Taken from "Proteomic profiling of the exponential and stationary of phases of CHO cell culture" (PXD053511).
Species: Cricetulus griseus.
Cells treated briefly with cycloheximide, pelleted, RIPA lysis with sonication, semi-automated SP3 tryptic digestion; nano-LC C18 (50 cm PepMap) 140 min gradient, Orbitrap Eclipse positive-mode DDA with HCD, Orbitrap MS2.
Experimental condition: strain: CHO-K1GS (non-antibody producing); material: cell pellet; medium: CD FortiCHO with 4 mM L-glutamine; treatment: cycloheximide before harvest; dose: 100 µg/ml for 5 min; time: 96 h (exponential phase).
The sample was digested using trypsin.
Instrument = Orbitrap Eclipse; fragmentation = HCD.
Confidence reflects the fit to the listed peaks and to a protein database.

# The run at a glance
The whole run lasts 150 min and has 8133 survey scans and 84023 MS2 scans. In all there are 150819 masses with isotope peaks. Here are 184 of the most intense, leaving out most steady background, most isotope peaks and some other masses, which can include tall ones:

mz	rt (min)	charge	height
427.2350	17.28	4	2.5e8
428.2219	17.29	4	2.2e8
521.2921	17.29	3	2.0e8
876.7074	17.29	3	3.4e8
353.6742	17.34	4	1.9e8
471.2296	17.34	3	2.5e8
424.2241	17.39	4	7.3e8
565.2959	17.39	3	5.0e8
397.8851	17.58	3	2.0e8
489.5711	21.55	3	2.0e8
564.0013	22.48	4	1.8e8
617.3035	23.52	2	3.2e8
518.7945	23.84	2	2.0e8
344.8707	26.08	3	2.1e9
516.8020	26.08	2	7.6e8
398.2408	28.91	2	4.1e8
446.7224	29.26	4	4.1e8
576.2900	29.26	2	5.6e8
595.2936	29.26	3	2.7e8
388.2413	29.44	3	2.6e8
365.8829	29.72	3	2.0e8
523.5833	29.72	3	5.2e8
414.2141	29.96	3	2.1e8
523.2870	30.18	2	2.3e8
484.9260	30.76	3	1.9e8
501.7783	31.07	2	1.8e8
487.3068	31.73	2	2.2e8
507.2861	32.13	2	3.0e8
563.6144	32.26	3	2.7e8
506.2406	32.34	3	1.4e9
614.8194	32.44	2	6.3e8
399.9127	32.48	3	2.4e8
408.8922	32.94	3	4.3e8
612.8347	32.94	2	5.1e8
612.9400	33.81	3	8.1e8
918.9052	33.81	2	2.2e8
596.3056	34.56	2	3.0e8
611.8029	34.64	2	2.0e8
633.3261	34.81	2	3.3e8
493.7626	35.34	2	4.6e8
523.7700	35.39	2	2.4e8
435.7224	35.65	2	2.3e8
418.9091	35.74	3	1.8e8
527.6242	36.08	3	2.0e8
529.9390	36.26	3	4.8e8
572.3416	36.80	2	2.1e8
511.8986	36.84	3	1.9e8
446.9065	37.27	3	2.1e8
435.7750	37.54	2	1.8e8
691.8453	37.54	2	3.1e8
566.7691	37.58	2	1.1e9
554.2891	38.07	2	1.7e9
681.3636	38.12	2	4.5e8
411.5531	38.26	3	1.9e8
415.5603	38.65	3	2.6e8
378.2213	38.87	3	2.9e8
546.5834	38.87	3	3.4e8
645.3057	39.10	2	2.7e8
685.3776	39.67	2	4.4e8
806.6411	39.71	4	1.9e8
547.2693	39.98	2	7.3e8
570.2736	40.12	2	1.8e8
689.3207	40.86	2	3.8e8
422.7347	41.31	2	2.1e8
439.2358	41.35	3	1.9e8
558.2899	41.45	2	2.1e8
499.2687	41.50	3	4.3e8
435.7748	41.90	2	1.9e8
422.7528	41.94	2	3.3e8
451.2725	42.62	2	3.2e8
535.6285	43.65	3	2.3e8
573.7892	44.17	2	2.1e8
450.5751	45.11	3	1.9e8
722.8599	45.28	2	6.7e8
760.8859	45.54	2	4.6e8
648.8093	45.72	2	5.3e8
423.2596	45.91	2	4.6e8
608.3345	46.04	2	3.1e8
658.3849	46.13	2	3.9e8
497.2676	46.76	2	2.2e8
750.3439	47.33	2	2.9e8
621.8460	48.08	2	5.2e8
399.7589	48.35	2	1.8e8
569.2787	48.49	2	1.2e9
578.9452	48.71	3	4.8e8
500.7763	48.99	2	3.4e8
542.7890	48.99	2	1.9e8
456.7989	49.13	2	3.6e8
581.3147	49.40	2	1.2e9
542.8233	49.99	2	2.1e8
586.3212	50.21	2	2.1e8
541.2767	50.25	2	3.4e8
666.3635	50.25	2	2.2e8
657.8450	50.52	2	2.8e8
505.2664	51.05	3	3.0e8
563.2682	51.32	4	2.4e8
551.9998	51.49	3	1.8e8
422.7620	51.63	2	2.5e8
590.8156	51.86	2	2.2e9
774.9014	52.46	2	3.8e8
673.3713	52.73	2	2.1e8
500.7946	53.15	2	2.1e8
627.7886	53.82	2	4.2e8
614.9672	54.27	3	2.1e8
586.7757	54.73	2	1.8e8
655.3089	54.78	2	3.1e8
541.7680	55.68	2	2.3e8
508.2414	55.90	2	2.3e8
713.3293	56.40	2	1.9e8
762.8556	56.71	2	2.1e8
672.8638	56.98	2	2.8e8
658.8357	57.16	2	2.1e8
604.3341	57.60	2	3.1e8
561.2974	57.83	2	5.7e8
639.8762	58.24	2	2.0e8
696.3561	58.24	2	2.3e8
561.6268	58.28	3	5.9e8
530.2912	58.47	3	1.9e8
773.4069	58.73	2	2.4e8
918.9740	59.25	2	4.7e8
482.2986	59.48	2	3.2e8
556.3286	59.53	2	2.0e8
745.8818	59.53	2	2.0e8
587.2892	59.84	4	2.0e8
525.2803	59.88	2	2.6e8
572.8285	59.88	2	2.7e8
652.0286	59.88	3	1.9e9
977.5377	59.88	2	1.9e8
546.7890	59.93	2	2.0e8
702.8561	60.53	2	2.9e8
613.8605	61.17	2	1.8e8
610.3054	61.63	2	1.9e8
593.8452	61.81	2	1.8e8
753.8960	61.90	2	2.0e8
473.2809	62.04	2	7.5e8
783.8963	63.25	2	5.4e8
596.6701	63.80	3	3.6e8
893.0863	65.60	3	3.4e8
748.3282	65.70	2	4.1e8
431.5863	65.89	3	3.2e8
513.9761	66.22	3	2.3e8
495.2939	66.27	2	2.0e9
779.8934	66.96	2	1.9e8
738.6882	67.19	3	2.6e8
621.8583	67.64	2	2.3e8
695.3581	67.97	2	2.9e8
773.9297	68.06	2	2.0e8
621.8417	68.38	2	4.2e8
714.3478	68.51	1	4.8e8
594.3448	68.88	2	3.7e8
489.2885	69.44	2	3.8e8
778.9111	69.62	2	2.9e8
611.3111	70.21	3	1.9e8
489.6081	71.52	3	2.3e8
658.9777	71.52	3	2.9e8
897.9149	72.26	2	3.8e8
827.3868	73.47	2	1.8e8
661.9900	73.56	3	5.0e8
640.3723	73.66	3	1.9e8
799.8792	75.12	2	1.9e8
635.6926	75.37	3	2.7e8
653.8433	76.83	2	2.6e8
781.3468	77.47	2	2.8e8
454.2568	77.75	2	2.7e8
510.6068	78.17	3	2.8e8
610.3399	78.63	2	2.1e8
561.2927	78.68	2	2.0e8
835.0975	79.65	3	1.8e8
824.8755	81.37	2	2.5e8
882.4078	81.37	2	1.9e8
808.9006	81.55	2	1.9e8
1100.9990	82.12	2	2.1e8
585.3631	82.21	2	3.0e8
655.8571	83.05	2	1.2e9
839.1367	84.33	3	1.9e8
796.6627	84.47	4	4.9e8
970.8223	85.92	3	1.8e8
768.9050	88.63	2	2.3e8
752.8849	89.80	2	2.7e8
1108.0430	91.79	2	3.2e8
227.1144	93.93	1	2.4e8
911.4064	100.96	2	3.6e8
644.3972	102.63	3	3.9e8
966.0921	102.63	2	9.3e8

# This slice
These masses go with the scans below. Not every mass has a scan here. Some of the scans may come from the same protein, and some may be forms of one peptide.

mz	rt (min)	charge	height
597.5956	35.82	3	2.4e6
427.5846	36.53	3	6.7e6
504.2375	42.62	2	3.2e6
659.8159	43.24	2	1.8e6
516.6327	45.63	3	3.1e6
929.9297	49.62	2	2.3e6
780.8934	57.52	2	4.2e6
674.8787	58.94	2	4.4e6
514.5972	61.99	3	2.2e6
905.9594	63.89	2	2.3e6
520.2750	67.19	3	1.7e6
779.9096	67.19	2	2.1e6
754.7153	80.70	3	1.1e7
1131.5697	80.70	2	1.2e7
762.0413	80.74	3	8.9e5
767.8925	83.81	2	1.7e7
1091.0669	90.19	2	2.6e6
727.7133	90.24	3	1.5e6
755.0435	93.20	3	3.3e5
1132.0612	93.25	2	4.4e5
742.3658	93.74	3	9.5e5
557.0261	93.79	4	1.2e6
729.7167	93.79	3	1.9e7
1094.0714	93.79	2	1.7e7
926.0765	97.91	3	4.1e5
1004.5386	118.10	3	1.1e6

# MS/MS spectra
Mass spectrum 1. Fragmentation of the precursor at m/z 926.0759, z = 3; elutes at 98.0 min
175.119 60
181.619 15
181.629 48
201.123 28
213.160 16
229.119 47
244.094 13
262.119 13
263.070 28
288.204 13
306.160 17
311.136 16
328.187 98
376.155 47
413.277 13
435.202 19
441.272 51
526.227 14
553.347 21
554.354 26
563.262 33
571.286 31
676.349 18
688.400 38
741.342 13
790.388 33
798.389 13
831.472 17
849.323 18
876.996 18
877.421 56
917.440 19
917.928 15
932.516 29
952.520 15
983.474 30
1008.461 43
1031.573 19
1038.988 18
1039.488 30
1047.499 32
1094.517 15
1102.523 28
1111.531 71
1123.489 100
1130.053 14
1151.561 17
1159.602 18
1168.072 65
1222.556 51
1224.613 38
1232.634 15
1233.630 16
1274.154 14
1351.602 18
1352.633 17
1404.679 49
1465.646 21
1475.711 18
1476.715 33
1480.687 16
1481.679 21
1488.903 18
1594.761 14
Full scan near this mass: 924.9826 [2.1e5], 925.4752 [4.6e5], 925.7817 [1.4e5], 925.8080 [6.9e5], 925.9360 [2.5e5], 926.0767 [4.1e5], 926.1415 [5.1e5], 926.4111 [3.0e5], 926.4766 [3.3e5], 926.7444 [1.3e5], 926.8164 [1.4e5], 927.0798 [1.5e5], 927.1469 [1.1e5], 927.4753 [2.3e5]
Annotated peaks:
175.12,y1 +R
306.16,y2 +M
435.20,y3 +E
563.26,y4 +Q
676.35,y5 +I
790.39,y6 +N
877.42,y7 +S
1008.46,y8 +M
1123.49,y9 +D
1222.56,y10 +V
1351.60,y11 +E
1465.65,y12 +N
849.32,b8
311.14,b3-H2O
526.23,b5-H2O
Call: EAQNTCAMLTTFNEVDMSNIQEMR
Chance of being right: 99%

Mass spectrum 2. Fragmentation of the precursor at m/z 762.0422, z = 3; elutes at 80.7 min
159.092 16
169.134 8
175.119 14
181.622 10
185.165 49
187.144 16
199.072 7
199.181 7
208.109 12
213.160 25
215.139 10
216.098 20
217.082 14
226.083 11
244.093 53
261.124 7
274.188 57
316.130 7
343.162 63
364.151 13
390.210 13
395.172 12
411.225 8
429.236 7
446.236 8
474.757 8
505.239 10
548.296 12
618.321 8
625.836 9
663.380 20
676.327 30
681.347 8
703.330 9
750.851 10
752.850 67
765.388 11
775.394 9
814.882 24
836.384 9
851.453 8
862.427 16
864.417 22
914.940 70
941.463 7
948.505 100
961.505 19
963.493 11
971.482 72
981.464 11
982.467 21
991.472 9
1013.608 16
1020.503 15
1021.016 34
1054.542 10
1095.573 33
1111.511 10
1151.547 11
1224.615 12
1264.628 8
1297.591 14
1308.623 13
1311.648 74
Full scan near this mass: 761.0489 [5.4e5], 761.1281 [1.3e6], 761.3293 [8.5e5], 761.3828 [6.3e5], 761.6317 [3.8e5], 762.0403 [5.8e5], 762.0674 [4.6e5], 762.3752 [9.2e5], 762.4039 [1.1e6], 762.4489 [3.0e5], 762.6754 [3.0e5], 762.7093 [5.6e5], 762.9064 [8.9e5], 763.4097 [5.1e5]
Annotated peaks:
175.12,y1 +R
274.19,y2 +V
446.24,y4 +GD
676.33,y6 +TE
775.39,y7 +V
862.43,y8 +S
750.85,y14²⁺
814.88,y15²⁺ +Q
864.42,y16²⁺ +V
914.94,y17²⁺ +T
971.48,y18²⁺ +I
1021.02,y19²⁺ +V
244.09,b2 +NE
343.16,b3 +V
226.08,b2-H2O
216.10,a2
Call: NEVITVQTPAFAESVTEGDVR + a sodium ion in place of a proton (+21.982 Da) (site open)
Chance of being right: 90%

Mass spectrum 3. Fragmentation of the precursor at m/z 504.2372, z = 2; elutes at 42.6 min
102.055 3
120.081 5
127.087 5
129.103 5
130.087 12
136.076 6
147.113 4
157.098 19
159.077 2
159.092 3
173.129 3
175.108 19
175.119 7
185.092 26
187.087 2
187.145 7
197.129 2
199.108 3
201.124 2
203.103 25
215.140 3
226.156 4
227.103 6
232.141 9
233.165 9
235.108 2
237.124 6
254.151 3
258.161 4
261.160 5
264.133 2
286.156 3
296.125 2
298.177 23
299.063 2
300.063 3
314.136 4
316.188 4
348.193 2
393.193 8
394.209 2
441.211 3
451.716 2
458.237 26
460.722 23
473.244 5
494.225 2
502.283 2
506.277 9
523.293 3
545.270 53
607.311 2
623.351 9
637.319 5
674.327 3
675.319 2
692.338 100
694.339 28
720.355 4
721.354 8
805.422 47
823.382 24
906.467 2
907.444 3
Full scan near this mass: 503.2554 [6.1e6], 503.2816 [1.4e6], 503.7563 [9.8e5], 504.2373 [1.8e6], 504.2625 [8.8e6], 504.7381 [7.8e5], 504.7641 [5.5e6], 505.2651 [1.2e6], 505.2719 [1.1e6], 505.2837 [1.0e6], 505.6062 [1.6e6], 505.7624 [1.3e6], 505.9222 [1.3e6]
Annotated peaks:
175.12,y1 +R
393.19,y3 +SM
506.28,y4 +I
637.32,y5 +M
694.34,y6 +G
823.38,y7 +E
460.72,y8²⁺ +P
185.09,b2 +SP
314.14,b3 +E
451.72,y8-H2O²⁺
296.13,b3-H2O
157.10,a2
102.06,E immonium
Call: SPEGMISMR
Chance of being right: 99%

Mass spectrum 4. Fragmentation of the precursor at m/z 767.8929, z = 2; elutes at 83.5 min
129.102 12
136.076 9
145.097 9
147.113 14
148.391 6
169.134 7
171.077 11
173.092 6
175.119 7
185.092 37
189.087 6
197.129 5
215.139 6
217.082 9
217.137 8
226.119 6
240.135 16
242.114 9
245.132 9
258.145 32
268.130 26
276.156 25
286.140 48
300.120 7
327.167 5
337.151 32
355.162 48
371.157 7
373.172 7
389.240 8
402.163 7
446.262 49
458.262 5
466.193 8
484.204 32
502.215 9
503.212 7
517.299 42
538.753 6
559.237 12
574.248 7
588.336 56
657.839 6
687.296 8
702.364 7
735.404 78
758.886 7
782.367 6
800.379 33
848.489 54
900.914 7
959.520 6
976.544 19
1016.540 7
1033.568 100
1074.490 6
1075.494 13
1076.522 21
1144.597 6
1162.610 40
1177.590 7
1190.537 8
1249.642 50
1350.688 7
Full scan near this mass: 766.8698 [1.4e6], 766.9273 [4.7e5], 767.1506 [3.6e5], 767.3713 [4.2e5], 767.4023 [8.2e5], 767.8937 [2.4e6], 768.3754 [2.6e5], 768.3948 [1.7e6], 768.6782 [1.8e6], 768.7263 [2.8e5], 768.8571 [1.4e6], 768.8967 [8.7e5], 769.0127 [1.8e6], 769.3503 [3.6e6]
Annotated peaks:
147.11,y1 +K
276.16,y2 +E
389.24,y3 +I
446.26,y4 +G
517.30,y5 +A
588.34,y6 +A
735.40,y7 +F
848.49,y8 +L
976.54,y9 +Q
1033.57,y10 +G
1162.61,y11 +E
1249.64,y12 +S
1350.69,y13 +T
185.09,b2 +[+42.0106]-AA
286.14,b3 +T
373.17,b4 +S
502.22,b5 +E
559.24,b6 +G
687.30,b7 +Q
800.38,b8 +L
129.10,y1-H2O
959.52,y9-NH3
1016.54,y10-NH3
1144.60,y11-H2O
702.36,y14-H2O²⁺
268.13,b3-H2O
355.16,b4-H2O
484.20,b5-H2O
782.37,b8-H2O
258.15,a3
758.89,precursor-H2O²⁺
145.10,AT-CO internal
171.08,TS-H2O internal
173.09,AT internal
189.09,TS internal
217.08,SE internal
402.16,SEGQ internal
Call: [+42.0106]-AATSEGQLFAAGIEK
Chance of being right: 99%

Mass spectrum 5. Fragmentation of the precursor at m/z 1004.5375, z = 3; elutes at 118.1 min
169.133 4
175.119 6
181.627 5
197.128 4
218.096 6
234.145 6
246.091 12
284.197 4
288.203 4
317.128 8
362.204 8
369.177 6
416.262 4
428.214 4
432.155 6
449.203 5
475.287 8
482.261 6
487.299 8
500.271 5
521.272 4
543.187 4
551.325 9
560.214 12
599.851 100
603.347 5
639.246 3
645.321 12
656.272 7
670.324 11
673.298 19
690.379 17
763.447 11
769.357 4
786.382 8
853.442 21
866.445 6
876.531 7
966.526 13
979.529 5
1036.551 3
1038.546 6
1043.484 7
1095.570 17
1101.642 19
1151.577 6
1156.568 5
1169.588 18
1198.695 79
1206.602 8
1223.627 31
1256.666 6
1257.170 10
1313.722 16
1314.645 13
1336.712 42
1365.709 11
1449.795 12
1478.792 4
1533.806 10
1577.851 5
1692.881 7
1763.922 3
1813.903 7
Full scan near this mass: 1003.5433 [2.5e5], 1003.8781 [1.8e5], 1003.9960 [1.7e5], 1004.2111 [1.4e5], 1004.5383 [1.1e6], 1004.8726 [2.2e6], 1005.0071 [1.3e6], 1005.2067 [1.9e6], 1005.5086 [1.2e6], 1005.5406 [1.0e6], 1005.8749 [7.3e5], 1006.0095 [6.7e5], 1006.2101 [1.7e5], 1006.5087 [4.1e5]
Annotated peaks:
175.12,y1 +R
288.20,y2 +L
416.26,y3 +Q
487.30,y4 +A
763.45,y6 +YL
876.53,y7 +L
1101.64,y9 +PQ
551.33,y9²⁺
1198.70,y10 +P
599.85,y10²⁺
1313.72,y11 +D
1533.81,y13 +GY
1256.67,y23²⁺
284.20,b3 +GLL
500.27,b5 +SE
1038.55,b11
1169.59,b12 +M
1365.71,b14 +PV
1478.79,b15 +L
1813.90,b18 +GYD
482.26,b5-H2O
1151.58,b12-H2O
169.13,PV-CO internal
197.13,PV internal
449.20,LGYD internal
645.32,PVLGYD internal
1257.17,y23²⁺ M+1
Call: GLLSEPGPSSLMPVLGYDPPQLYLAQLR
Chance of being right: 99%
Probable second peptide in the scan: NMADQIIQEIYSQIQSK (2+, m/z 1005.01): y2 234.15, b2 246.09, b3 317.13, y3 362.20, b4 432.16, y4 475.29, b5 560.21, y5 603.35, b6 673.30, y6 690.38, b7 786.38, y7 853.44, y8 966.53, b9 1043.48, y9 1095.57, b10 1156.57, y10 1223.63, y11 1336.71, y12 1449.80, y13 1577.85, y14 1692.88, y15 1763.92

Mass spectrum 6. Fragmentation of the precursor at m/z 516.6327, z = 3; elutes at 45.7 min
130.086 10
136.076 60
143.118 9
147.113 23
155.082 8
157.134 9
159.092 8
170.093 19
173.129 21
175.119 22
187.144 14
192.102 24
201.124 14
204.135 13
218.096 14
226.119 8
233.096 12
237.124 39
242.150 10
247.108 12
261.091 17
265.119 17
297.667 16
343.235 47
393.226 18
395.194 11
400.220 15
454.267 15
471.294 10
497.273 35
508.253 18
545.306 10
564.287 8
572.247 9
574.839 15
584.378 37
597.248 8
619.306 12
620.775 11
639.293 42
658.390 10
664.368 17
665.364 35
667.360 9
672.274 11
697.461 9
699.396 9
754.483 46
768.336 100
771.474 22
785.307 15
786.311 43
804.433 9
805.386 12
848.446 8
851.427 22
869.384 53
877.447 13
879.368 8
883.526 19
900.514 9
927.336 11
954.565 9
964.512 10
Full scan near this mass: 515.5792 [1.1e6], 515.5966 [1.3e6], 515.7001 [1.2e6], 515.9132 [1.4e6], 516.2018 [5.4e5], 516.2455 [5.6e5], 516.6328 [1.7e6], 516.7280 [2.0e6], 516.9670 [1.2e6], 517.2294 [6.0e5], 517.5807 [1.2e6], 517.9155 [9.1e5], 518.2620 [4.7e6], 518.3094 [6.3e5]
Annotated peaks:
147.11,y1 +K
343.24,y3 +PV
471.29,y4 +Q
584.38,y5 +L
697.46,y6 +L
754.48,y7 +G
883.53,y8 +E
954.57,y9 +A
574.84,y11²⁺ +PP
400.22,b4
497.27,b5 +P
297.67,b6²⁺ +P
665.36,b7 +A
851.43,b9 +EG
964.51,b10 +L
130.09,y1-NH3
454.27,y4-NH3
192.10,b4-NH3²⁺
395.19,AEPP internal
Call: AKAEPPAEGLLQPVK
Chance of being right: 99%
Probable second peptide in the scan: YTEMDFAR (2+, m/z 516.73): y1 175.12, b2 265.12, y3 393.23, y4 508.25, y5 639.29, y6 768.34, y7 869.38

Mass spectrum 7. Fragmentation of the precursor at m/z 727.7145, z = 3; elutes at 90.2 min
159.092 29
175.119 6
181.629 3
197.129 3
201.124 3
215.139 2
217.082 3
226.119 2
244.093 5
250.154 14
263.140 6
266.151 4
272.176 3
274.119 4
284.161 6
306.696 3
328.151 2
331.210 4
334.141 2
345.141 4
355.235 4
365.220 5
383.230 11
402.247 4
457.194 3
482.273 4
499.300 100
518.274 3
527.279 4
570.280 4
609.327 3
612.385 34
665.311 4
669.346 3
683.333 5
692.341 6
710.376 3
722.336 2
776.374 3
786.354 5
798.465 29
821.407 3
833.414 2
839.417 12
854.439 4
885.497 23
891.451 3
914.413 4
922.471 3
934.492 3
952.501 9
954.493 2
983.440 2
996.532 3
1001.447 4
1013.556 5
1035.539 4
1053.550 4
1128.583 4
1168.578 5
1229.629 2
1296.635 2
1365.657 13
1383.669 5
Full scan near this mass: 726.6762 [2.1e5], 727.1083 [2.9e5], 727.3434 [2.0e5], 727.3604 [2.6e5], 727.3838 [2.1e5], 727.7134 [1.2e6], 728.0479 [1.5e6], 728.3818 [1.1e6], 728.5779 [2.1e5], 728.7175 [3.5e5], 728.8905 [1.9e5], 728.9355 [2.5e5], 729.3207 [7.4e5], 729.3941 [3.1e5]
Annotated peaks:
175.12,y1 +R
331.21,y3 +GV
402.25,y4 +A
499.30,y5 +P
250.15,y5²⁺
612.39,y6 +L
306.70,y6²⁺
798.47,y7 +W
885.50,y8 +S
1013.56,y9 +Q
1128.58,y10 +D
1229.63,y11 +T
197.13,b2 +VP
284.16,b3 +S
383.23,b4 +V
609.33,b6 +PE
710.38,b7 +T
839.42,b8 +E
952.50,b9 +L
1053.55,b10 +T
1168.58,b11 +D
1296.64,b12 +Q
1383.67,b13 +S
482.27,y5-NH3
996.53,y9-NH3
266.15,b3-H2O
365.22,b4-H2O
821.41,b8-H2O
934.49,b9-H2O
1035.54,b10-H2O
1365.66,b13-H2O
355.24,a4
215.14,LT internal
217.08,TD internal
226.12,PAG internal
244.09,DQ internal
274.12,SW internal
328.15,PET internal
345.14,TDQ internal
457.19,PETE internal
570.28,PETEL internal
159.09,W immonium
Call: VPSVPETELTDQSWLPAGVR
Chance of being right: 98%

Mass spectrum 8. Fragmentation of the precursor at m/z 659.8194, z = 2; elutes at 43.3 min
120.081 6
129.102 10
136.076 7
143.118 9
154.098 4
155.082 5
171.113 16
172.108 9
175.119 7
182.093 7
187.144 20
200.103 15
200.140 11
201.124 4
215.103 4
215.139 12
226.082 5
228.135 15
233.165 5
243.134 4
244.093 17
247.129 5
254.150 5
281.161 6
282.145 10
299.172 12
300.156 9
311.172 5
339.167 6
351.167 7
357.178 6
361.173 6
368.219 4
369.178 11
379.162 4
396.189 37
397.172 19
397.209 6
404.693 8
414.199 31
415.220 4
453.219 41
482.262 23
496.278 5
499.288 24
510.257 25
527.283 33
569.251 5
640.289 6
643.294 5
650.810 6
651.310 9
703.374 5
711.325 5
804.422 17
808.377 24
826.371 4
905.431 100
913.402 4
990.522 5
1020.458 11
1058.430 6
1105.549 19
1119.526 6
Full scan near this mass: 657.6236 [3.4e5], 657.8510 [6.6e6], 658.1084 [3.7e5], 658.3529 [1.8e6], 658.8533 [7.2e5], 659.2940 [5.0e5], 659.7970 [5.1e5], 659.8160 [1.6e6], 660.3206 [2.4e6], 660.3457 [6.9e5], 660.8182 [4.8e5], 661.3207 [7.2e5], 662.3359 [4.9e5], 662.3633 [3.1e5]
Annotated peaks:
175.12,y1 +R
569.25,y4 +SFC[+57.0215]
640.29,y5 +A
711.33,y6 +A
808.38,y7 +P
404.69,y7²⁺
905.43,y8 +P
453.22,y8²⁺
1020.46,y9 +D
1119.53,y10 +V
200.10,b2 +QA
299.17,b3 +V
414.20,b4 +D
182.09,b2-H2O
281.16,b3-H2O
282.15,b3-NH3
396.19,b4-H2O
397.17,b4-NH3
172.11,a2
650.81,precursor-H2O²⁺
143.12,AV-CO internal
171.11,AV internal
215.10,VD internal
120.08,F immonium
651.31,precursor-H2O²⁺ M+1
Call: QAVDPPAASFC[+57.0215]R
Chance of being right: 90%

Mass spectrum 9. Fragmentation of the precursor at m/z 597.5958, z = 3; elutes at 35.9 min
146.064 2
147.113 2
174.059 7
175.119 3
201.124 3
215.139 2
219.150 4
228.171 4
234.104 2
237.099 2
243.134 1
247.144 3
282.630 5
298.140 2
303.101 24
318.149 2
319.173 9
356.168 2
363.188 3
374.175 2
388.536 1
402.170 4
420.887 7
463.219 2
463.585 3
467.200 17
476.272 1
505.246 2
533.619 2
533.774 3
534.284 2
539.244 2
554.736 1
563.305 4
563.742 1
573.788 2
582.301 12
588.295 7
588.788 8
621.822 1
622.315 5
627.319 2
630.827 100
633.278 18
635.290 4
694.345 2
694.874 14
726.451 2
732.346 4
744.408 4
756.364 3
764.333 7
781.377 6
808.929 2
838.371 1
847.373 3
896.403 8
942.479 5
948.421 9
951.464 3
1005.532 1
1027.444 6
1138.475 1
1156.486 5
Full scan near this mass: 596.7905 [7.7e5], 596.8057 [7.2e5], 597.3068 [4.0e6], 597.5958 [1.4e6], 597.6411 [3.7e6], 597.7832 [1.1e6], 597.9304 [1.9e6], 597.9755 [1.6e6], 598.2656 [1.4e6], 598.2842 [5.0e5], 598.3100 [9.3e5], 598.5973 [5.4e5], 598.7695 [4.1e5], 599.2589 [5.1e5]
Annotated peaks:
147.11,y1 +K
363.19,y3 +SE
476.27,y4 +L
563.31,y5 +S
694.35,y6 +M
781.38,y7 +S
896.40,y8 +D
1027.44,y9 +M
1156.49,y10 +E
467.20,b4
234.10,b4²⁺
282.63,b5²⁺ +P
635.29,b6 +A
318.15,b6²⁺
764.33,b7 +E
1138.48,y10-H2O
298.14,PAE internal
Call: HSNQPAEMDSMSLSEK
Chance of being right: 99%

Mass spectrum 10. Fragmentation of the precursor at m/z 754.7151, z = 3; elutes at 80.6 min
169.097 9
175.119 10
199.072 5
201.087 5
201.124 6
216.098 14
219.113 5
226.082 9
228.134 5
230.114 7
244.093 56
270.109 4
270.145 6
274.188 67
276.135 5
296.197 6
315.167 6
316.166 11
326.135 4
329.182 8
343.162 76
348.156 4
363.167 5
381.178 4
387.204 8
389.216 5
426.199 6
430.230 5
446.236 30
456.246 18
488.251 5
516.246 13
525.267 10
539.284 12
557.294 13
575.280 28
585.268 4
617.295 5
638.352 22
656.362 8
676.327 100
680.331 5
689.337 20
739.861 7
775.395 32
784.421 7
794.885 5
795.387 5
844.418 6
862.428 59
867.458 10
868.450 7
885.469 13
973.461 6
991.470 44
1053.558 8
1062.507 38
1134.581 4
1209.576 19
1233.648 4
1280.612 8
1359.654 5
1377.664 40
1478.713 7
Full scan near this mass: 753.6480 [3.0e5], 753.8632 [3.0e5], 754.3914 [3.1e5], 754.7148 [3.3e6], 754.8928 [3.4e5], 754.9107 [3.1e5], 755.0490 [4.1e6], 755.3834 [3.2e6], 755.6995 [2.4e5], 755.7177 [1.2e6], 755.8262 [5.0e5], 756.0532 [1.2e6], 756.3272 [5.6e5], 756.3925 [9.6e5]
Against scan 2, this peptide measures about 21.98 Da lighter. Shared peaks include scan 2's b2, b3, y1, y2, y4, y6, y7 and y8. Shifted by that mass, divided by the ion's charge: that scan's y14²⁺ to 739.86.
Annotated peaks:
175.12,y1 +R
274.19,y2 +V
389.22,y3 +D
446.24,y4 +G
575.28,y5 +E
676.33,y6 +T
775.40,y7 +V
862.43,y8 +S
991.47,y9 +E
1062.51,y10 +A
1209.58,y11 +F
1280.61,y12 +A
1377.66,y13 +P
689.34,y13²⁺
1478.71,y14 +T
739.86,y14²⁺
244.09,b2 +NE
343.16,b3 +V
456.25,b4 +I
557.29,b5 +T
656.36,b6 +V
784.42,b7 +Q
885.47,b8 +T
1053.56,b10 +PA
844.42,y8-H2O
973.46,y9-H2O
1359.65,y13-H2O
680.33,y13-H2O²⁺
794.89,y15-H2O²⁺
226.08,b2-H2O
326.14,b3-NH3
539.28,b5-H2O
638.35,b6-H2O
867.46,b8-H2O
868.45,b8-NH3
216.10,a2
315.17,a3
169.10,PA internal
201.09,AE internal
201.12,TV internal
219.11,AF internal
228.13,VQ internal
230.11,QT internal
270.15,TPA internal
316.17,PAF internal
329.18,TVQ internal
348.16,FAE internal
387.20,PAFA internal
430.23,TVQT internal
516.25,PAFAE internal
795.39,y15-H2O²⁺ M+1
Call: NEVITVQTPAFAESVTEGDVR
Chance of being right: 99%

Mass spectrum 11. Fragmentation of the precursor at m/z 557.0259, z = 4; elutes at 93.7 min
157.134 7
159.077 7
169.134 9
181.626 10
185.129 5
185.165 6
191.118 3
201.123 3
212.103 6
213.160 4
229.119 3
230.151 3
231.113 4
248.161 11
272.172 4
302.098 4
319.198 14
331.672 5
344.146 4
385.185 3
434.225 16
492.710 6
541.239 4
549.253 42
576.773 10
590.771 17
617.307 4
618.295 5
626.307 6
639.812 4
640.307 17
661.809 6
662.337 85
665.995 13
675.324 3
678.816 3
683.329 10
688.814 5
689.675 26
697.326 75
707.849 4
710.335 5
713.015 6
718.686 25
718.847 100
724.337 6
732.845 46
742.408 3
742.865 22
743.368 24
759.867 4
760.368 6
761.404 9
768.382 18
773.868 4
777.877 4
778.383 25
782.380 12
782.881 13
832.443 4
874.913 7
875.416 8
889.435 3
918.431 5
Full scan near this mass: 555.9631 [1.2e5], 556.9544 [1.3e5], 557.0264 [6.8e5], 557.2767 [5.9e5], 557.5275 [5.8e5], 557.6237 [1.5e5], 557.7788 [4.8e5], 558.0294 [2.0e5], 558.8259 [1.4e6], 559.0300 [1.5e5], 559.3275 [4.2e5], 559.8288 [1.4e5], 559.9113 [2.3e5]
Annotated peaks: -
Call: none found

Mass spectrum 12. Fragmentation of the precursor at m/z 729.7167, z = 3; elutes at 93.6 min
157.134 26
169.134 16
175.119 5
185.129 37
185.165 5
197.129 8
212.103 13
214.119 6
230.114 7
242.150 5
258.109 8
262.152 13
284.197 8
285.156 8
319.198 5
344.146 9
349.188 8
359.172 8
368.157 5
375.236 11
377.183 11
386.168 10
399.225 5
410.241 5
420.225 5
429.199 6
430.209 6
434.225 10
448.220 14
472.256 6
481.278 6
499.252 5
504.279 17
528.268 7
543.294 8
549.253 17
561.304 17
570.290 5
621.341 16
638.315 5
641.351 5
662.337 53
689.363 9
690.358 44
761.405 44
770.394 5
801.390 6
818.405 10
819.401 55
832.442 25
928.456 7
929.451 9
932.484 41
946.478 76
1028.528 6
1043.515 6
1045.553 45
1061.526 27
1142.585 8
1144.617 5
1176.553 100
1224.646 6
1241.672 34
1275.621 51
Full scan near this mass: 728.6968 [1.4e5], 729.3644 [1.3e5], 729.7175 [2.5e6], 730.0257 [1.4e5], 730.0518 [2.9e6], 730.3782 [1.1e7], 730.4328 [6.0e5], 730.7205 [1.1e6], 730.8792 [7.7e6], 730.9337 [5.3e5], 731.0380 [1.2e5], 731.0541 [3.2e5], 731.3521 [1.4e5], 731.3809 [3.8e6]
Annotated peaks:
319.20,y3 +ATK
434.23,y4 +D
549.25,y5 +D
662.34,y6 +I
761.41,y7 +V
832.44,y8 +A
1045.55,y10 +VN
1144.62,y11 +V
621.34,y12²⁺ +P
230.11,b3 +ASA
377.18,b4 +F
448.22,b5 +A
561.30,b6 +L
689.36,b7 +Q
818.41,b8 +E
1043.52,b10 +QP
1142.59,b11 +V
1028.53,y10-NH3
212.10,b3-H2O
359.17,b4-H2O
430.21,b5-H2O
543.29,b6-H2O
928.46,b9-H2O
349.19,a4
420.23,a5
169.13,PV-CO internal
197.13,PV internal
214.12,VN internal
242.15,LQ internal
258.11,QE internal
285.16,VNA internal
344.15,IDD internal
368.16,QEQ-H2O internal
386.17,QEQ internal
410.24,PVVN internal
481.28,PVVNA internal
499.25,LQEQ internal
Call: ASAFALQEQPVVNAVIDDATK
Chance of being right: 99%
Probable second peptide in the scan: ALVDELEWEISR (2+, m/z 730.38): y1 175.12, b2 185.13, y2 262.15, b3 284.20, y3 375.24, b4 399.23, y4 504.28, b5 528.27, b6 641.35, y5 690.36, b7 770.39, y6 819.40, y7 932.48, y8 1061.53, y9 1176.55, y10 1275.62

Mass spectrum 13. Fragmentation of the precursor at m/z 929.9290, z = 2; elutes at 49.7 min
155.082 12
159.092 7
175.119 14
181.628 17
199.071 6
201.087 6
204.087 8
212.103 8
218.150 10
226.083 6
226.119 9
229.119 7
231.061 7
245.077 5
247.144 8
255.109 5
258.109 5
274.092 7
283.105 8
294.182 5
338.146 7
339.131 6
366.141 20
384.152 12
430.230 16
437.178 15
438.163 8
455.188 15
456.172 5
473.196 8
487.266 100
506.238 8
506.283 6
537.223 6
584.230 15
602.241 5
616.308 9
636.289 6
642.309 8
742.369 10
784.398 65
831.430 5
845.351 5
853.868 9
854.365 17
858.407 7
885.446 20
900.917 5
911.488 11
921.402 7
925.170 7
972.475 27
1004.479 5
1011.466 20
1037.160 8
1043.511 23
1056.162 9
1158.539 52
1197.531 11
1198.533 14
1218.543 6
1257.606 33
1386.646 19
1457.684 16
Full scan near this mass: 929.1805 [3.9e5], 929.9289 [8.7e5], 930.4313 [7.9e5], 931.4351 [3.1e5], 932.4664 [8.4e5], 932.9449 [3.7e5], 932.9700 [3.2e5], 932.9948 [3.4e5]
Annotated peaks:
487.27,y4
616.31,y5 +E
784.40,y7 +PA
885.45,y8 +T
972.48,y9 +S
1043.51,y10 +A
1158.54,y11 +D
1257.61,y12 +V
1386.65,y13 +E
1457.68,y14 +A
473.20,b5
602.24,b6 +E
226.08,b2-H2O
283.11,b3-H2O
384.15,b4-H2O
455.19,b5-H2O
456.17,b5-NH3
584.23,b6-H2O
921.40,precursor-NH3²⁺
155.08,PG internal
201.09,AE internal
229.12,EV internal
159.09,W immonium
Call: ENGTAEVDASTPAEPGWK
Chance of being right: 99%

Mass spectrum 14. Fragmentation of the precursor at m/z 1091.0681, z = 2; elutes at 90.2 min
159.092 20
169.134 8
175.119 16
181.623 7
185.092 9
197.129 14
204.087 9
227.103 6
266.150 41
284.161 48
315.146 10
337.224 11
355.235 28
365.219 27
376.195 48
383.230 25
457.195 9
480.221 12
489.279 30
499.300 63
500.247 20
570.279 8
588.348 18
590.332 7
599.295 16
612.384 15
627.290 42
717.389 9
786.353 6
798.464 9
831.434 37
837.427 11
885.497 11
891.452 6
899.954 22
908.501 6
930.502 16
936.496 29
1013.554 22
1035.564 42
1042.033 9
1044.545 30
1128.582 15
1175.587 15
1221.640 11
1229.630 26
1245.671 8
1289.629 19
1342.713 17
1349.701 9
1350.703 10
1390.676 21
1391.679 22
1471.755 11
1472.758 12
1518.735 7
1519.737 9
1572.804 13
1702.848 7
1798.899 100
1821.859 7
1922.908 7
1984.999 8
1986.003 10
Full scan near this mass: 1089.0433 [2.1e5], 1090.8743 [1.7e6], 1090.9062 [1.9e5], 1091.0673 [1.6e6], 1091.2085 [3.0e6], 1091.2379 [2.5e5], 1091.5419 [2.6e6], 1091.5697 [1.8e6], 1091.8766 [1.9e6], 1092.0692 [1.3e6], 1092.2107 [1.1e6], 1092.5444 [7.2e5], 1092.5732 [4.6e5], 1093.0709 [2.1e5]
Same neutral mass as scan 7, in a different charge state and at about the same time. Shared peaks include that scan's y1, y5, y6, y7, y8, y9, y10 and y11.
Annotated peaks:
175.12,y1 +R
499.30,y5
612.38,y6 +L
798.46,y7 +W
885.50,y8 +S
1013.55,y9 +Q
1128.58,y10 +D
1229.63,y11 +T
1342.71,y12 +L
1471.76,y13 +E
1572.80,y14 +T
1798.90,y16 +PE
899.95,y16²⁺
1985.00,y18 +SV
197.13,b2 +VP
284.16,b3 +S
383.23,b4 +V
266.15,b3-H2O
365.22,b4-H2O
169.13,a2
355.24,a4
185.09,PS internal
227.10,PE internal
457.20,PETE internal
570.28,PETEL internal
159.09,W immonium
1472.76,y13 M+1
1986.00,y18 M+1
Call: VPSVPETELTDQSWLPAGVR
Chance of being right: 99%
Probable second peptide in the scan: LNDHFPLVVWQTGSGTQTNMNVNEVISNR (3+, m/z 1090.87): y3 376.20, b4 480.22, y4 489.28, y5 588.35, b5 627.29, y6 717.39, y7 831.43, b7 837.43, y8 930.50, b8 936.50, b9 1035.56, y9 1044.55, y10 1175.59, b10 1221.64, y11 1289.63, b11 1349.70, y12 1390.68, y13 1518.74

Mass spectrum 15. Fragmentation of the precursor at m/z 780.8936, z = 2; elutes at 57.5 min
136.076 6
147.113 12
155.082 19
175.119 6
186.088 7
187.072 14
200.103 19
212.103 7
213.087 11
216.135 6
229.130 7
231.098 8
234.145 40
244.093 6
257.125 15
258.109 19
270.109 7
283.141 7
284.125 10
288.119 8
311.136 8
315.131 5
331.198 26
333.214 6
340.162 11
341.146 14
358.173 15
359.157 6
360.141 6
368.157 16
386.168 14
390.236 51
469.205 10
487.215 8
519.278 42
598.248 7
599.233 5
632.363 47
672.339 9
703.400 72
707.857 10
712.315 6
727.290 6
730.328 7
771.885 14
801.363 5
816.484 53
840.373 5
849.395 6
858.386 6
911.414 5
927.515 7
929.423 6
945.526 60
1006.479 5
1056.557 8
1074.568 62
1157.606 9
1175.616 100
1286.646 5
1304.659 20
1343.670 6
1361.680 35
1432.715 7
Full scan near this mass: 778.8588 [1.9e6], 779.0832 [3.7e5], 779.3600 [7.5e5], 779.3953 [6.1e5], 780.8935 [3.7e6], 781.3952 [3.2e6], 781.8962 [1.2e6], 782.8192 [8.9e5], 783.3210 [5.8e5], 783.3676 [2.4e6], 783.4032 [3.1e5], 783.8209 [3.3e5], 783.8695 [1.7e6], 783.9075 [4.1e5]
Annotated peaks:
147.11,y1 +K
234.15,y2 +S
333.21,y3 +V
390.24,y4 +G
519.28,y5 +E
632.36,y6 +L
703.40,y7 +A
816.48,y8 +L
945.53,y9 +E
1074.57,y10 +E
1175.62,y11 +T
1304.66,y12 +E
1361.68,y13 +G
1432.72,y14 +A
200.10,b3 +GAA
257.13,b4 +G
386.17,b5 +E
487.22,b6 +T
858.39,b9 +EEL
929.42,b10 +A
216.14,y2-H2O
927.52,y9-H2O
1056.56,y10-H2O
1157.61,y11-H2O
1286.65,y12-H2O
1343.67,y13-H2O
672.34,y13-H2O²⁺
707.86,y14-H2O²⁺
368.16,b5-H2O
469.21,b6-H2O
598.25,b7-H2O
727.29,b8-H2O
840.37,b9-H2O
911.41,b10-H2O
229.13,a4
358.17,a5
771.89,precursor-H2O²⁺
187.07,GE internal
213.09,ET-H2O internal
231.10,ET internal
258.11,AGE internal
270.11,GET-H2O internal
288.12,GET internal
359.16,AGET internal
360.14,ETE internal
Call: GAAGETEELALEGVSK
Chance of being right: 99%

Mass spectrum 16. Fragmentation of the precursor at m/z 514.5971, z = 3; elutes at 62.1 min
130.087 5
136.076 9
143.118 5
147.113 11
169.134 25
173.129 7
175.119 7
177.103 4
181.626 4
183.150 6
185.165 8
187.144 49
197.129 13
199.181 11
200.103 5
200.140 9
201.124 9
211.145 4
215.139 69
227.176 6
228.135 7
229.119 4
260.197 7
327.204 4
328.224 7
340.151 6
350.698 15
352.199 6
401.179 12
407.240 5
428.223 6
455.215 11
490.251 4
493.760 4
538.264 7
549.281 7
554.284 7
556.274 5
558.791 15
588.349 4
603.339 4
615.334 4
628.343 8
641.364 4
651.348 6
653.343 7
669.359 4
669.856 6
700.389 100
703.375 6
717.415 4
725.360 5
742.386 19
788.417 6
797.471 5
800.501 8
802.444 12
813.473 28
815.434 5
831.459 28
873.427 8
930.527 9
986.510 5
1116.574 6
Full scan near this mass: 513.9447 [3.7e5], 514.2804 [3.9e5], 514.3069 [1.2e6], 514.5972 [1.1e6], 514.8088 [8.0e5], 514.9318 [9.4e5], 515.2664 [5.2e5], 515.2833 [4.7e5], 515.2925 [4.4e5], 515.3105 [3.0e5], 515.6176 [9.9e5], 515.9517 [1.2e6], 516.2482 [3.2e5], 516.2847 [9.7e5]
Annotated peaks:
147.11,y1 +K
428.22,y4 +GSH
628.34,y6 +LS
742.39,y7 +N
873.43,y8 +M
986.51,y9 +L
493.76,y9²⁺
556.27,b5
669.36,b6 +L
130.09,y1-NH3
177.10,y3-H2O²⁺
725.36,y7-NH3
340.15,b3-NH3
538.26,b5-H2O
651.35,b6-H2O
641.36,a6
Call: QDLAQLMNLSGSHK
Chance of being right: 90%
Probable second peptide in the scan: TLIPIDEVK (2+, m/z 514.31): b2 215.14, b3 328.22, y4 490.25, y5 603.34, y6 700.39, y7 813.47

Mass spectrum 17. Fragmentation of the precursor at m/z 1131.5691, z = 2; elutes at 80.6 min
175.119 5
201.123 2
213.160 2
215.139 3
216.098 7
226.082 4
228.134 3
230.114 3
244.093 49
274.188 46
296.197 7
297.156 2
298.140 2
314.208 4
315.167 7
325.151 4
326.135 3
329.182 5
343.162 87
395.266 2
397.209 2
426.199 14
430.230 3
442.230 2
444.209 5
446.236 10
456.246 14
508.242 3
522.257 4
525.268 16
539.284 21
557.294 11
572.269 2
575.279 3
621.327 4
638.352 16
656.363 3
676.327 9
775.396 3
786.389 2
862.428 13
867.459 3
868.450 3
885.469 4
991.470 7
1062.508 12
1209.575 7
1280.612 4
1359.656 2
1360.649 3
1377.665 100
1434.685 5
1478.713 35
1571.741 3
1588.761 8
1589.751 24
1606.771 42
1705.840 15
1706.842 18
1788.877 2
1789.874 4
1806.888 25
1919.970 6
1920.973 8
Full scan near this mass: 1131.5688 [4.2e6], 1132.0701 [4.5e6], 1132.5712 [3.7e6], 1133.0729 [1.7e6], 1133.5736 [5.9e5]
Same neutral mass as scan 10, in a different charge state and at about the same time. The peaks in common include that scan's y7, y8, y9, y10, y11, y12, y13 and y14.
Annotated peaks:
175.12,y1 +R
274.19,y2 +V
446.24,y4 +GD
575.28,y5 +E
676.33,y6 +T
775.40,y7 +V
862.43,y8 +S
991.47,y9 +E
1062.51,y10 +A
1209.58,y11 +F
1280.61,y12 +A
1377.67,y13 +P
1478.71,y14 +T
1606.77,y15 +Q
1705.84,y16 +V
1806.89,y17 +T
1919.97,y18 +I
244.09,b2 +NE
343.16,b3 +V
456.25,b4 +I
557.29,b5 +T
656.36,b6 +V
885.47,b8 +QT
1359.66,y13-H2O
1360.65,y13-NH3
1588.76,y15-H2O
1589.75,y15-NH3
1788.88,y17-H2O
1789.87,y17-NH3
226.08,b2-H2O
325.15,b3-H2O
326.14,b3-NH3
539.28,b5-H2O
638.35,b6-H2O
867.46,b8-H2O
868.45,b8-NH3
216.10,a2
315.17,a3
201.12,TV internal
213.16,VI internal
215.14,IT internal
228.13,VQ internal
230.11,QT internal
296.20,VIT-H2O internal
314.21,VIT internal
329.18,TVQ internal
430.23,TVQT internal
1706.84,y16 M+1
1920.97,y18 M+1
Call: NEVITVQTPAFAESVTEGDVR
Chance of being right: 99%

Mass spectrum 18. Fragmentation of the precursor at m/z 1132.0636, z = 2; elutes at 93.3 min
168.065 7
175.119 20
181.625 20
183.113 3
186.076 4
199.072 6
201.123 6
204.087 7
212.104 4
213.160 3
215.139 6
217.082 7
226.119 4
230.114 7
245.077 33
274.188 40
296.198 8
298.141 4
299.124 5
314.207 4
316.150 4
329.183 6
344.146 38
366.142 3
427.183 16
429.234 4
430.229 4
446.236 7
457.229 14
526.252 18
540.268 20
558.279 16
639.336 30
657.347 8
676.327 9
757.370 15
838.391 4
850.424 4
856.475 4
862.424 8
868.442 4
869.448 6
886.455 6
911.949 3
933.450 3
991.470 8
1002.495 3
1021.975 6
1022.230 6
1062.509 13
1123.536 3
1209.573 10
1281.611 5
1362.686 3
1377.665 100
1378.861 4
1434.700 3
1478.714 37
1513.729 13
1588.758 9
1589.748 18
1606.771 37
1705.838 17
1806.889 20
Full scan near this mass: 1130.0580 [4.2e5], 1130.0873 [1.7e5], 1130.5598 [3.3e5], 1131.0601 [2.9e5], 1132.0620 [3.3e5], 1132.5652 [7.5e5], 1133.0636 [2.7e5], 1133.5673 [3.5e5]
Against scan 17, the neutral mass is about 0.99 Da heavier. Recurring here: that scan's y9, y10, y11, y13, y14, y15, y16 and y17. Moved by the same mass: scan 17's b2 to 245.08, b3 to 344.15, b4 to 457.23, b5 to 558.28, b6 to 657.35.
Annotated peaks:
175.12,y1 +R
274.19,y2 +V
446.24,y4 +GD
676.33,y6 +TE
862.42,y8 +SV
991.47,y9 +E
1062.51,y10 +A
1209.57,y11 +F
1377.67,y13 +PA
1478.71,y14 +T
1606.77,y15 +Q
1705.84,y16 +V
1806.89,y17 +T
245.08,b2 +N[+0.9840]E
344.15,b3 +V
457.23,b4 +I
558.28,b5 +T
657.35,b6 +V
886.46,b8 +QT
1588.76,y15-H2O
1589.75,y15-NH3
540.27,b5-H2O
639.34,b6-H2O
868.44,b8-H2O
217.08,a2
316.15,a3
429.23,a4
1123.54,precursor-NH3²⁺
183.11,TV-H2O internal
201.12,TV internal
212.10,QT-H2O internal
213.16,VI internal
215.14,IT internal
230.11,QT internal
296.20,VIT-H2O internal
314.21,VIT internal
329.18,TVQ internal
430.23,TVQT internal
Call: N[+0.9840]EVITVQTPAFAESVTEGDVR
Chance of being right: 98%

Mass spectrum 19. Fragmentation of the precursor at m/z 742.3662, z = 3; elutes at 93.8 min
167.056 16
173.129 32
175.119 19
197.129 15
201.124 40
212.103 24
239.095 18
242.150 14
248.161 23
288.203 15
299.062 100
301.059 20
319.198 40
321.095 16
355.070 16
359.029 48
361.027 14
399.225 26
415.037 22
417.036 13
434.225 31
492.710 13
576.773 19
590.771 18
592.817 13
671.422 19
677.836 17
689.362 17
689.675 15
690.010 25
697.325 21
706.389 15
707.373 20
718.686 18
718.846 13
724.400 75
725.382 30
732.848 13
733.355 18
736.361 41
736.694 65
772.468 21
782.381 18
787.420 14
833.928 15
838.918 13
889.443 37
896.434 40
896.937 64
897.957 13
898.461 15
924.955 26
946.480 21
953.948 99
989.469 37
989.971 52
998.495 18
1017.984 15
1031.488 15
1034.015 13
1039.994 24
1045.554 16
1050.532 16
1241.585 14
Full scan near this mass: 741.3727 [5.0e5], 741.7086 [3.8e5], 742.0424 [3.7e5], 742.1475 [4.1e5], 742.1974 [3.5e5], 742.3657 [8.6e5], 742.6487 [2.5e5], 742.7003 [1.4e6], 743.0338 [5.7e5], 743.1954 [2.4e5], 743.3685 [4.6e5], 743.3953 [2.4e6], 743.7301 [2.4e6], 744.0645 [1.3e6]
Compared with scan 12, the neutral mass is about 37.95 Da heavier. Shared peaks include scan 12's b7, y3, y4 and y10.
Annotated peaks:
248.16,y2 +TK
319.20,y3 +A
434.23,y4 +D
946.48,y9
1045.55,y10 +V
889.44,y16²⁺
924.96,y17²⁺ +A
998.50,y18²⁺ +F
1034.02,y19²⁺ +A
689.68,y19³⁺
718.69,y20³⁺ +S
689.36,b7
989.97,y18-NH3²⁺
212.10,b3-H2O
736.36,precursor-H2O³⁺
736.69,precursor-NH3³⁺
399.23,AVID internal
690.01,y19³⁺ M+1
Call: ASAFALQEQPVVNAVIDDATK with a calcium ion in place of two protons (+37.947 Da) (unlocalised)
Chance of being right: 90%

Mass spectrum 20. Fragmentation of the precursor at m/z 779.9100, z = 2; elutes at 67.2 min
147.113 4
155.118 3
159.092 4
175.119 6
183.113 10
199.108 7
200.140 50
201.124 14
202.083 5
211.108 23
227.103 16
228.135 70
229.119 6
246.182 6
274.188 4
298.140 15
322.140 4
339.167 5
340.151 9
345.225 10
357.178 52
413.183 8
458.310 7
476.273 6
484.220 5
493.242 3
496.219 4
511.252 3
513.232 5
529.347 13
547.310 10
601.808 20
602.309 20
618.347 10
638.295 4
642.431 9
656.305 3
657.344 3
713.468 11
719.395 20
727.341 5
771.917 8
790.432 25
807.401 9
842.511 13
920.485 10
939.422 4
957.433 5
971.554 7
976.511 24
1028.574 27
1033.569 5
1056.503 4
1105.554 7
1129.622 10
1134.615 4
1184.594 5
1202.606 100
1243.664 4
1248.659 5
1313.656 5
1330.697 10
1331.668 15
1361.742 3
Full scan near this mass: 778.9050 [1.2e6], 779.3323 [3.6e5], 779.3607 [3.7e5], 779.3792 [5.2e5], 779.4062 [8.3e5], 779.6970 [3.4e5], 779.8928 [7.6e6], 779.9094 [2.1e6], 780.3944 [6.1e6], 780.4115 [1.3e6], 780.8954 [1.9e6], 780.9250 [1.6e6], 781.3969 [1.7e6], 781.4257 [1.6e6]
Annotated peaks:
175.12,y1 +R
274.19,y2 +V
345.23,y3 +A
458.31,y4 +L
529.35,y5 +A
642.43,y6 +L
713.47,y7 +A
842.51,y8 +E
971.55,y9 +E
1028.57,y10 +G
1129.62,y11 +T
1243.66,y12 +N
1330.70,y13 +S
229.12,b2 +EV
657.34,y13-NH3²⁺
211.11,b2-H2O
298.14,b3-H2O
513.23,b5-H2O
201.12,a2
Call: EVSNTGEEALALAVR
Chance of being right: 99%
Probable second peptide in the scan: NLEPEWATAATEVK (2+, m/z 779.89): y1 147.11, b2 228.14, y2 246.18, b3 357.18, y4 476.27, y5 547.31, y6 618.35, y7 719.40, y8 790.43, y9 976.51, y10 1105.55, y11 1202.61

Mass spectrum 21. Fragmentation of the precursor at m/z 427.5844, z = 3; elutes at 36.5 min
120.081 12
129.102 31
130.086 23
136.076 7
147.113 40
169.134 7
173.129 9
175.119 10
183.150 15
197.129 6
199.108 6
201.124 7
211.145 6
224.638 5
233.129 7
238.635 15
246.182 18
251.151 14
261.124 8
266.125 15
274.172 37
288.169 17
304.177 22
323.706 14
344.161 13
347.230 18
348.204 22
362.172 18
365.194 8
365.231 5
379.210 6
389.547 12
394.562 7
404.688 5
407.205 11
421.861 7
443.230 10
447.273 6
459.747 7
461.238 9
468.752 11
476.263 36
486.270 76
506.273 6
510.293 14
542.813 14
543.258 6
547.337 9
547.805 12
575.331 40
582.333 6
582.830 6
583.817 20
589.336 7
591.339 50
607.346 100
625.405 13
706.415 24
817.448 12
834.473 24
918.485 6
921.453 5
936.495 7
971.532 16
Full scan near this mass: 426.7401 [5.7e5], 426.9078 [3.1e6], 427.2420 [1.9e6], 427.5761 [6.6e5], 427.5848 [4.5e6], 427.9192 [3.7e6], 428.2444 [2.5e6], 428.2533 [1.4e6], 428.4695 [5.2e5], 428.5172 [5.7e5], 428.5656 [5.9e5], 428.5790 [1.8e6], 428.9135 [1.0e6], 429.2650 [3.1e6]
Annotated peaks:
147.11,y1 +K
246.18,y2 +V
347.23,y3 +T
510.29,y4 +Y
607.35,y5 +P
304.18,y5²⁺
706.42,y6 +V
834.47,y7 +Q
971.53,y8 +H
486.27,y8²⁺
542.81,y9²⁺ +L
591.34,y10²⁺ +P
394.56,y10³⁺
197.13,b2 +VP
447.27,b4 +LH
575.33,b5 +Q
288.17,b5²⁺
129.10,y1-H2O
130.09,y1-NH3
589.34,y5-H2O
817.45,y7-NH3
582.33,y10-H2O²⁺
582.83,y10-NH3²⁺
169.13,a2
547.34,a5
173.13,TV-CO internal
183.15,PL-CO internal
201.12,TV internal
211.15,PL internal
233.13,PY-CO internal
251.15,LH internal
261.12,PY internal
266.13,HQ internal
344.16,PYT-H2O internal
348.20,PLH internal
362.17,PYT internal
365.19,HQV internal
379.21,LHQ internal
461.24,VPYT internal
476.26,PLHQ internal
136.08,Y immonium
Call: VPLHQVPYTVK
Chance of being right: 99%

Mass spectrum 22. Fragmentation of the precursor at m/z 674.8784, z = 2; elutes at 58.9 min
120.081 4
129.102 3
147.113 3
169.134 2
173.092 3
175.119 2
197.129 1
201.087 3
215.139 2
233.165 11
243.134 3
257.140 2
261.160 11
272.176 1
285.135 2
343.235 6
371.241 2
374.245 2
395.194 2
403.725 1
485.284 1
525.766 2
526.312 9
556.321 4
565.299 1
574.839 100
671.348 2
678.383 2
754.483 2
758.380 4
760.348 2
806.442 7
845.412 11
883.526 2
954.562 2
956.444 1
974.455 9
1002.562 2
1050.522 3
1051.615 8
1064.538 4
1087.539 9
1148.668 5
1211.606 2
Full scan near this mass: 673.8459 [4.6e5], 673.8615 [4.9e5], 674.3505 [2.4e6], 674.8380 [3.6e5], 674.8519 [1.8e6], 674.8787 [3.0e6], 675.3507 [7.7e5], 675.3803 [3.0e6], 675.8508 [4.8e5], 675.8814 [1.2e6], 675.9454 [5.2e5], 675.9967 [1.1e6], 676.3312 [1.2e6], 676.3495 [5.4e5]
Relative to scan 6, the neutral mass is about 199.13 Da lighter. The peaks in common include that scan's y1, y3, y7, y8, y9 and y11²⁺. Moved by the same mass: scan 6's b4 to 201.09 (b2 here).
Annotated peaks:
147.11,y1 +K
343.24,y3 +PV
754.48,y7
883.53,y8 +E
954.56,y9 +A
1051.62,y10 +P
526.31,y10²⁺
1148.67,y11 +P
574.84,y11²⁺
201.09,b2 +AE
395.19,b4 +PP
129.10,y1-H2O
173.09,a2
169.13,PV-CO internal
197.13,PV internal
565.30,PPAEGL internal
Call: AEPPAEGLLQPVK
Chance of being right: 99%
Probable second peptide in the scan: LFLESSDANPVR (2+, m/z 674.35): y1 175.12, b2 261.16, y3 371.24, b3 374.25, y4 485.28, y5 556.32, y6 671.35, y7 758.38, y8 845.41, y9 974.46, y10 1087.54

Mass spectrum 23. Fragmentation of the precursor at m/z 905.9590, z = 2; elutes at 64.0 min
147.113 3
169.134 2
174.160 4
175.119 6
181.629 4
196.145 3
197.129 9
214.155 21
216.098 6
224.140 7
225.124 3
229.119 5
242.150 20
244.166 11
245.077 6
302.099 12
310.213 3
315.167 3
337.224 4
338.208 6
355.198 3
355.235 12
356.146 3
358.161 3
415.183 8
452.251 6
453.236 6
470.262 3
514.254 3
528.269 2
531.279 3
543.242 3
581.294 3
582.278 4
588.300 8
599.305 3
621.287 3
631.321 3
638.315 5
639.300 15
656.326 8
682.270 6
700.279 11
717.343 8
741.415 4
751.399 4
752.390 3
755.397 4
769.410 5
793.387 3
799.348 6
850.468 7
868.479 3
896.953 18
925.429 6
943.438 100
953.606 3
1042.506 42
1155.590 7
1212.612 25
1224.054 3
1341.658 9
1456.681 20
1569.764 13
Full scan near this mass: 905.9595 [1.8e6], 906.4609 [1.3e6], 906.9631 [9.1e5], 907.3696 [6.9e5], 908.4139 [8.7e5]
Annotated peaks:
147.11,y1 +K
244.17,y2 +P
531.28,y5 +GTE
588.30,y6 +G
717.34,y7 +E
943.44,y9 +PE
1042.51,y10 +V
1155.59,y11 +I
1212.61,y12 +G
1341.66,y13 +E
1456.68,y14 +D
1569.76,y15 +I
242.15,b2 +QL
355.24,b3 +I
470.26,b4 +D
599.31,b5 +E
656.33,b6 +G
769.41,b7 +I
868.48,b8 +V
355.20,y3-H2O
514.25,y5-NH3
415.18,y8-NH3²⁺
925.43,y9-H2O
224.14,b2-H2O
225.12,b2-NH3
337.22,b3-H2O
338.21,b3-NH3
452.25,b4-H2O
453.24,b4-NH3
581.29,b5-H2O
582.28,b5-NH3
638.32,b6-H2O
639.30,b6-NH3
751.40,b7-H2O
752.39,b7-NH3
850.47,b8-H2O
214.16,a2
741.42,a7
896.95,precursor-H2O²⁺
169.13,VP-CO internal
197.13,VP internal
216.10,GGT internal
229.12,ID internal
245.08,DE internal
302.10,DEG internal
310.21,IVP internal
356.15,PEE internal
358.16,IDE internal
Call: QLIDEGIVPEEGGTEPK
Chance of being right: 99%

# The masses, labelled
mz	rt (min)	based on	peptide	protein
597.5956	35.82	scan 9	HSNQPAEMDSMSLSEK	Zc3hc1
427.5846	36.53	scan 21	VPLHQVPYTVK	Nol6
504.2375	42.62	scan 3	SPEGMISMR	Nol6
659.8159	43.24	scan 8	QAVDPPAASFC[+57.0215]R	Nol6
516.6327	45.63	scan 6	AKAEPPAEGLLQPVK	Nol6
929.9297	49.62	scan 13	ENGTAEVDASTPAEPGWK	Zc3hc1
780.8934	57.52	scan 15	GAAGETEELALEGVSK	Nol6
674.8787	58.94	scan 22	AEPPAEGLLQPVK	Nol6
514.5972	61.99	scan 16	QDLAQLMNLSGSHK	Cops4
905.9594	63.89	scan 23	QLIDEGIVPEEGGTEPK	Zc3hc1
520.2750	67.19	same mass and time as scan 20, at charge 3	EVSNTGEEALALAVR	Nol6
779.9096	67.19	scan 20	EVSNTGEEALALAVR	Nol6
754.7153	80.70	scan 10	NEVITVQTPAFAESVTEGDVR	Dlst
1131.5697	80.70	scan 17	NEVITVQTPAFAESVTEGDVR	Dlst
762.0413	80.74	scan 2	NEVITVQTPAFAESVTEGDVR with a sodium ion in place of a proton (+21.982 Da) (unlocalised)	Dlst
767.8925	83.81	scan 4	[+42.0106]-AATSEGQLFAAGIEK	Zc3hc1
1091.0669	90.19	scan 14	VPSVPETELTDQSWLPAGVR	Nol6
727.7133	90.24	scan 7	VPSVPETELTDQSWLPAGVR	Nol6
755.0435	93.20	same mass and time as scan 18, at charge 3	N[+0.9840]EVITVQTPAFAESVTEGDVR	Dlst
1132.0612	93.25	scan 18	N[+0.9840]EVITVQTPAFAESVTEGDVR	Dlst
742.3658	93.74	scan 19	ASAFALQEQPVVNAVIDDATK with a calcium ion in place of two protons (+37.947 Da); the site is not settled	Dlst
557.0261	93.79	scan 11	no label	-
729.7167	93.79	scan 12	ASAFALQEQPVVNAVIDDATK	Dlst
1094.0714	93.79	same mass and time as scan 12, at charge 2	ASAFALQEQPVVNAVIDDATK	Dlst
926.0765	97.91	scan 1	EAQNTCAMLTTFNEVDMSNIQEMR	Dlst
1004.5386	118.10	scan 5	GLLSEPGPSSLMPVLGYDPPQLYLAQLR	Nol6

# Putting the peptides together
- Scans 1, 2, 10, 12, 17, 18 and 19: 3 peptides of Dihydrolipoyllysine-residue succinyltransferase component of 2-oxoglutarate dehydrogenase complex, mitochondrial (Dlst, A0A8C2MLZ6). These scans cover residues 69-89, 241-264 and 288-308 of its 454 residues.
- Scans 3, 5, 6, 7, 8, 14, 15, 20, 21 and 22: 9 peptides of Nucleolar protein 6 (Nol6, A0A8C2MS37). These scans cover residues 12-27, 35-49, 114-144, 645-659, 806-814 and 1019-1058 of its 1141 residues.
- Scans 4, 9, 13 and 23: 4 peptides of Nuclear-interacting partner of ALK (Zc3hc1, G3GZ63). These scans cover residues 2-16, 34-50, 441-458 and 469-484 of its 501 residues.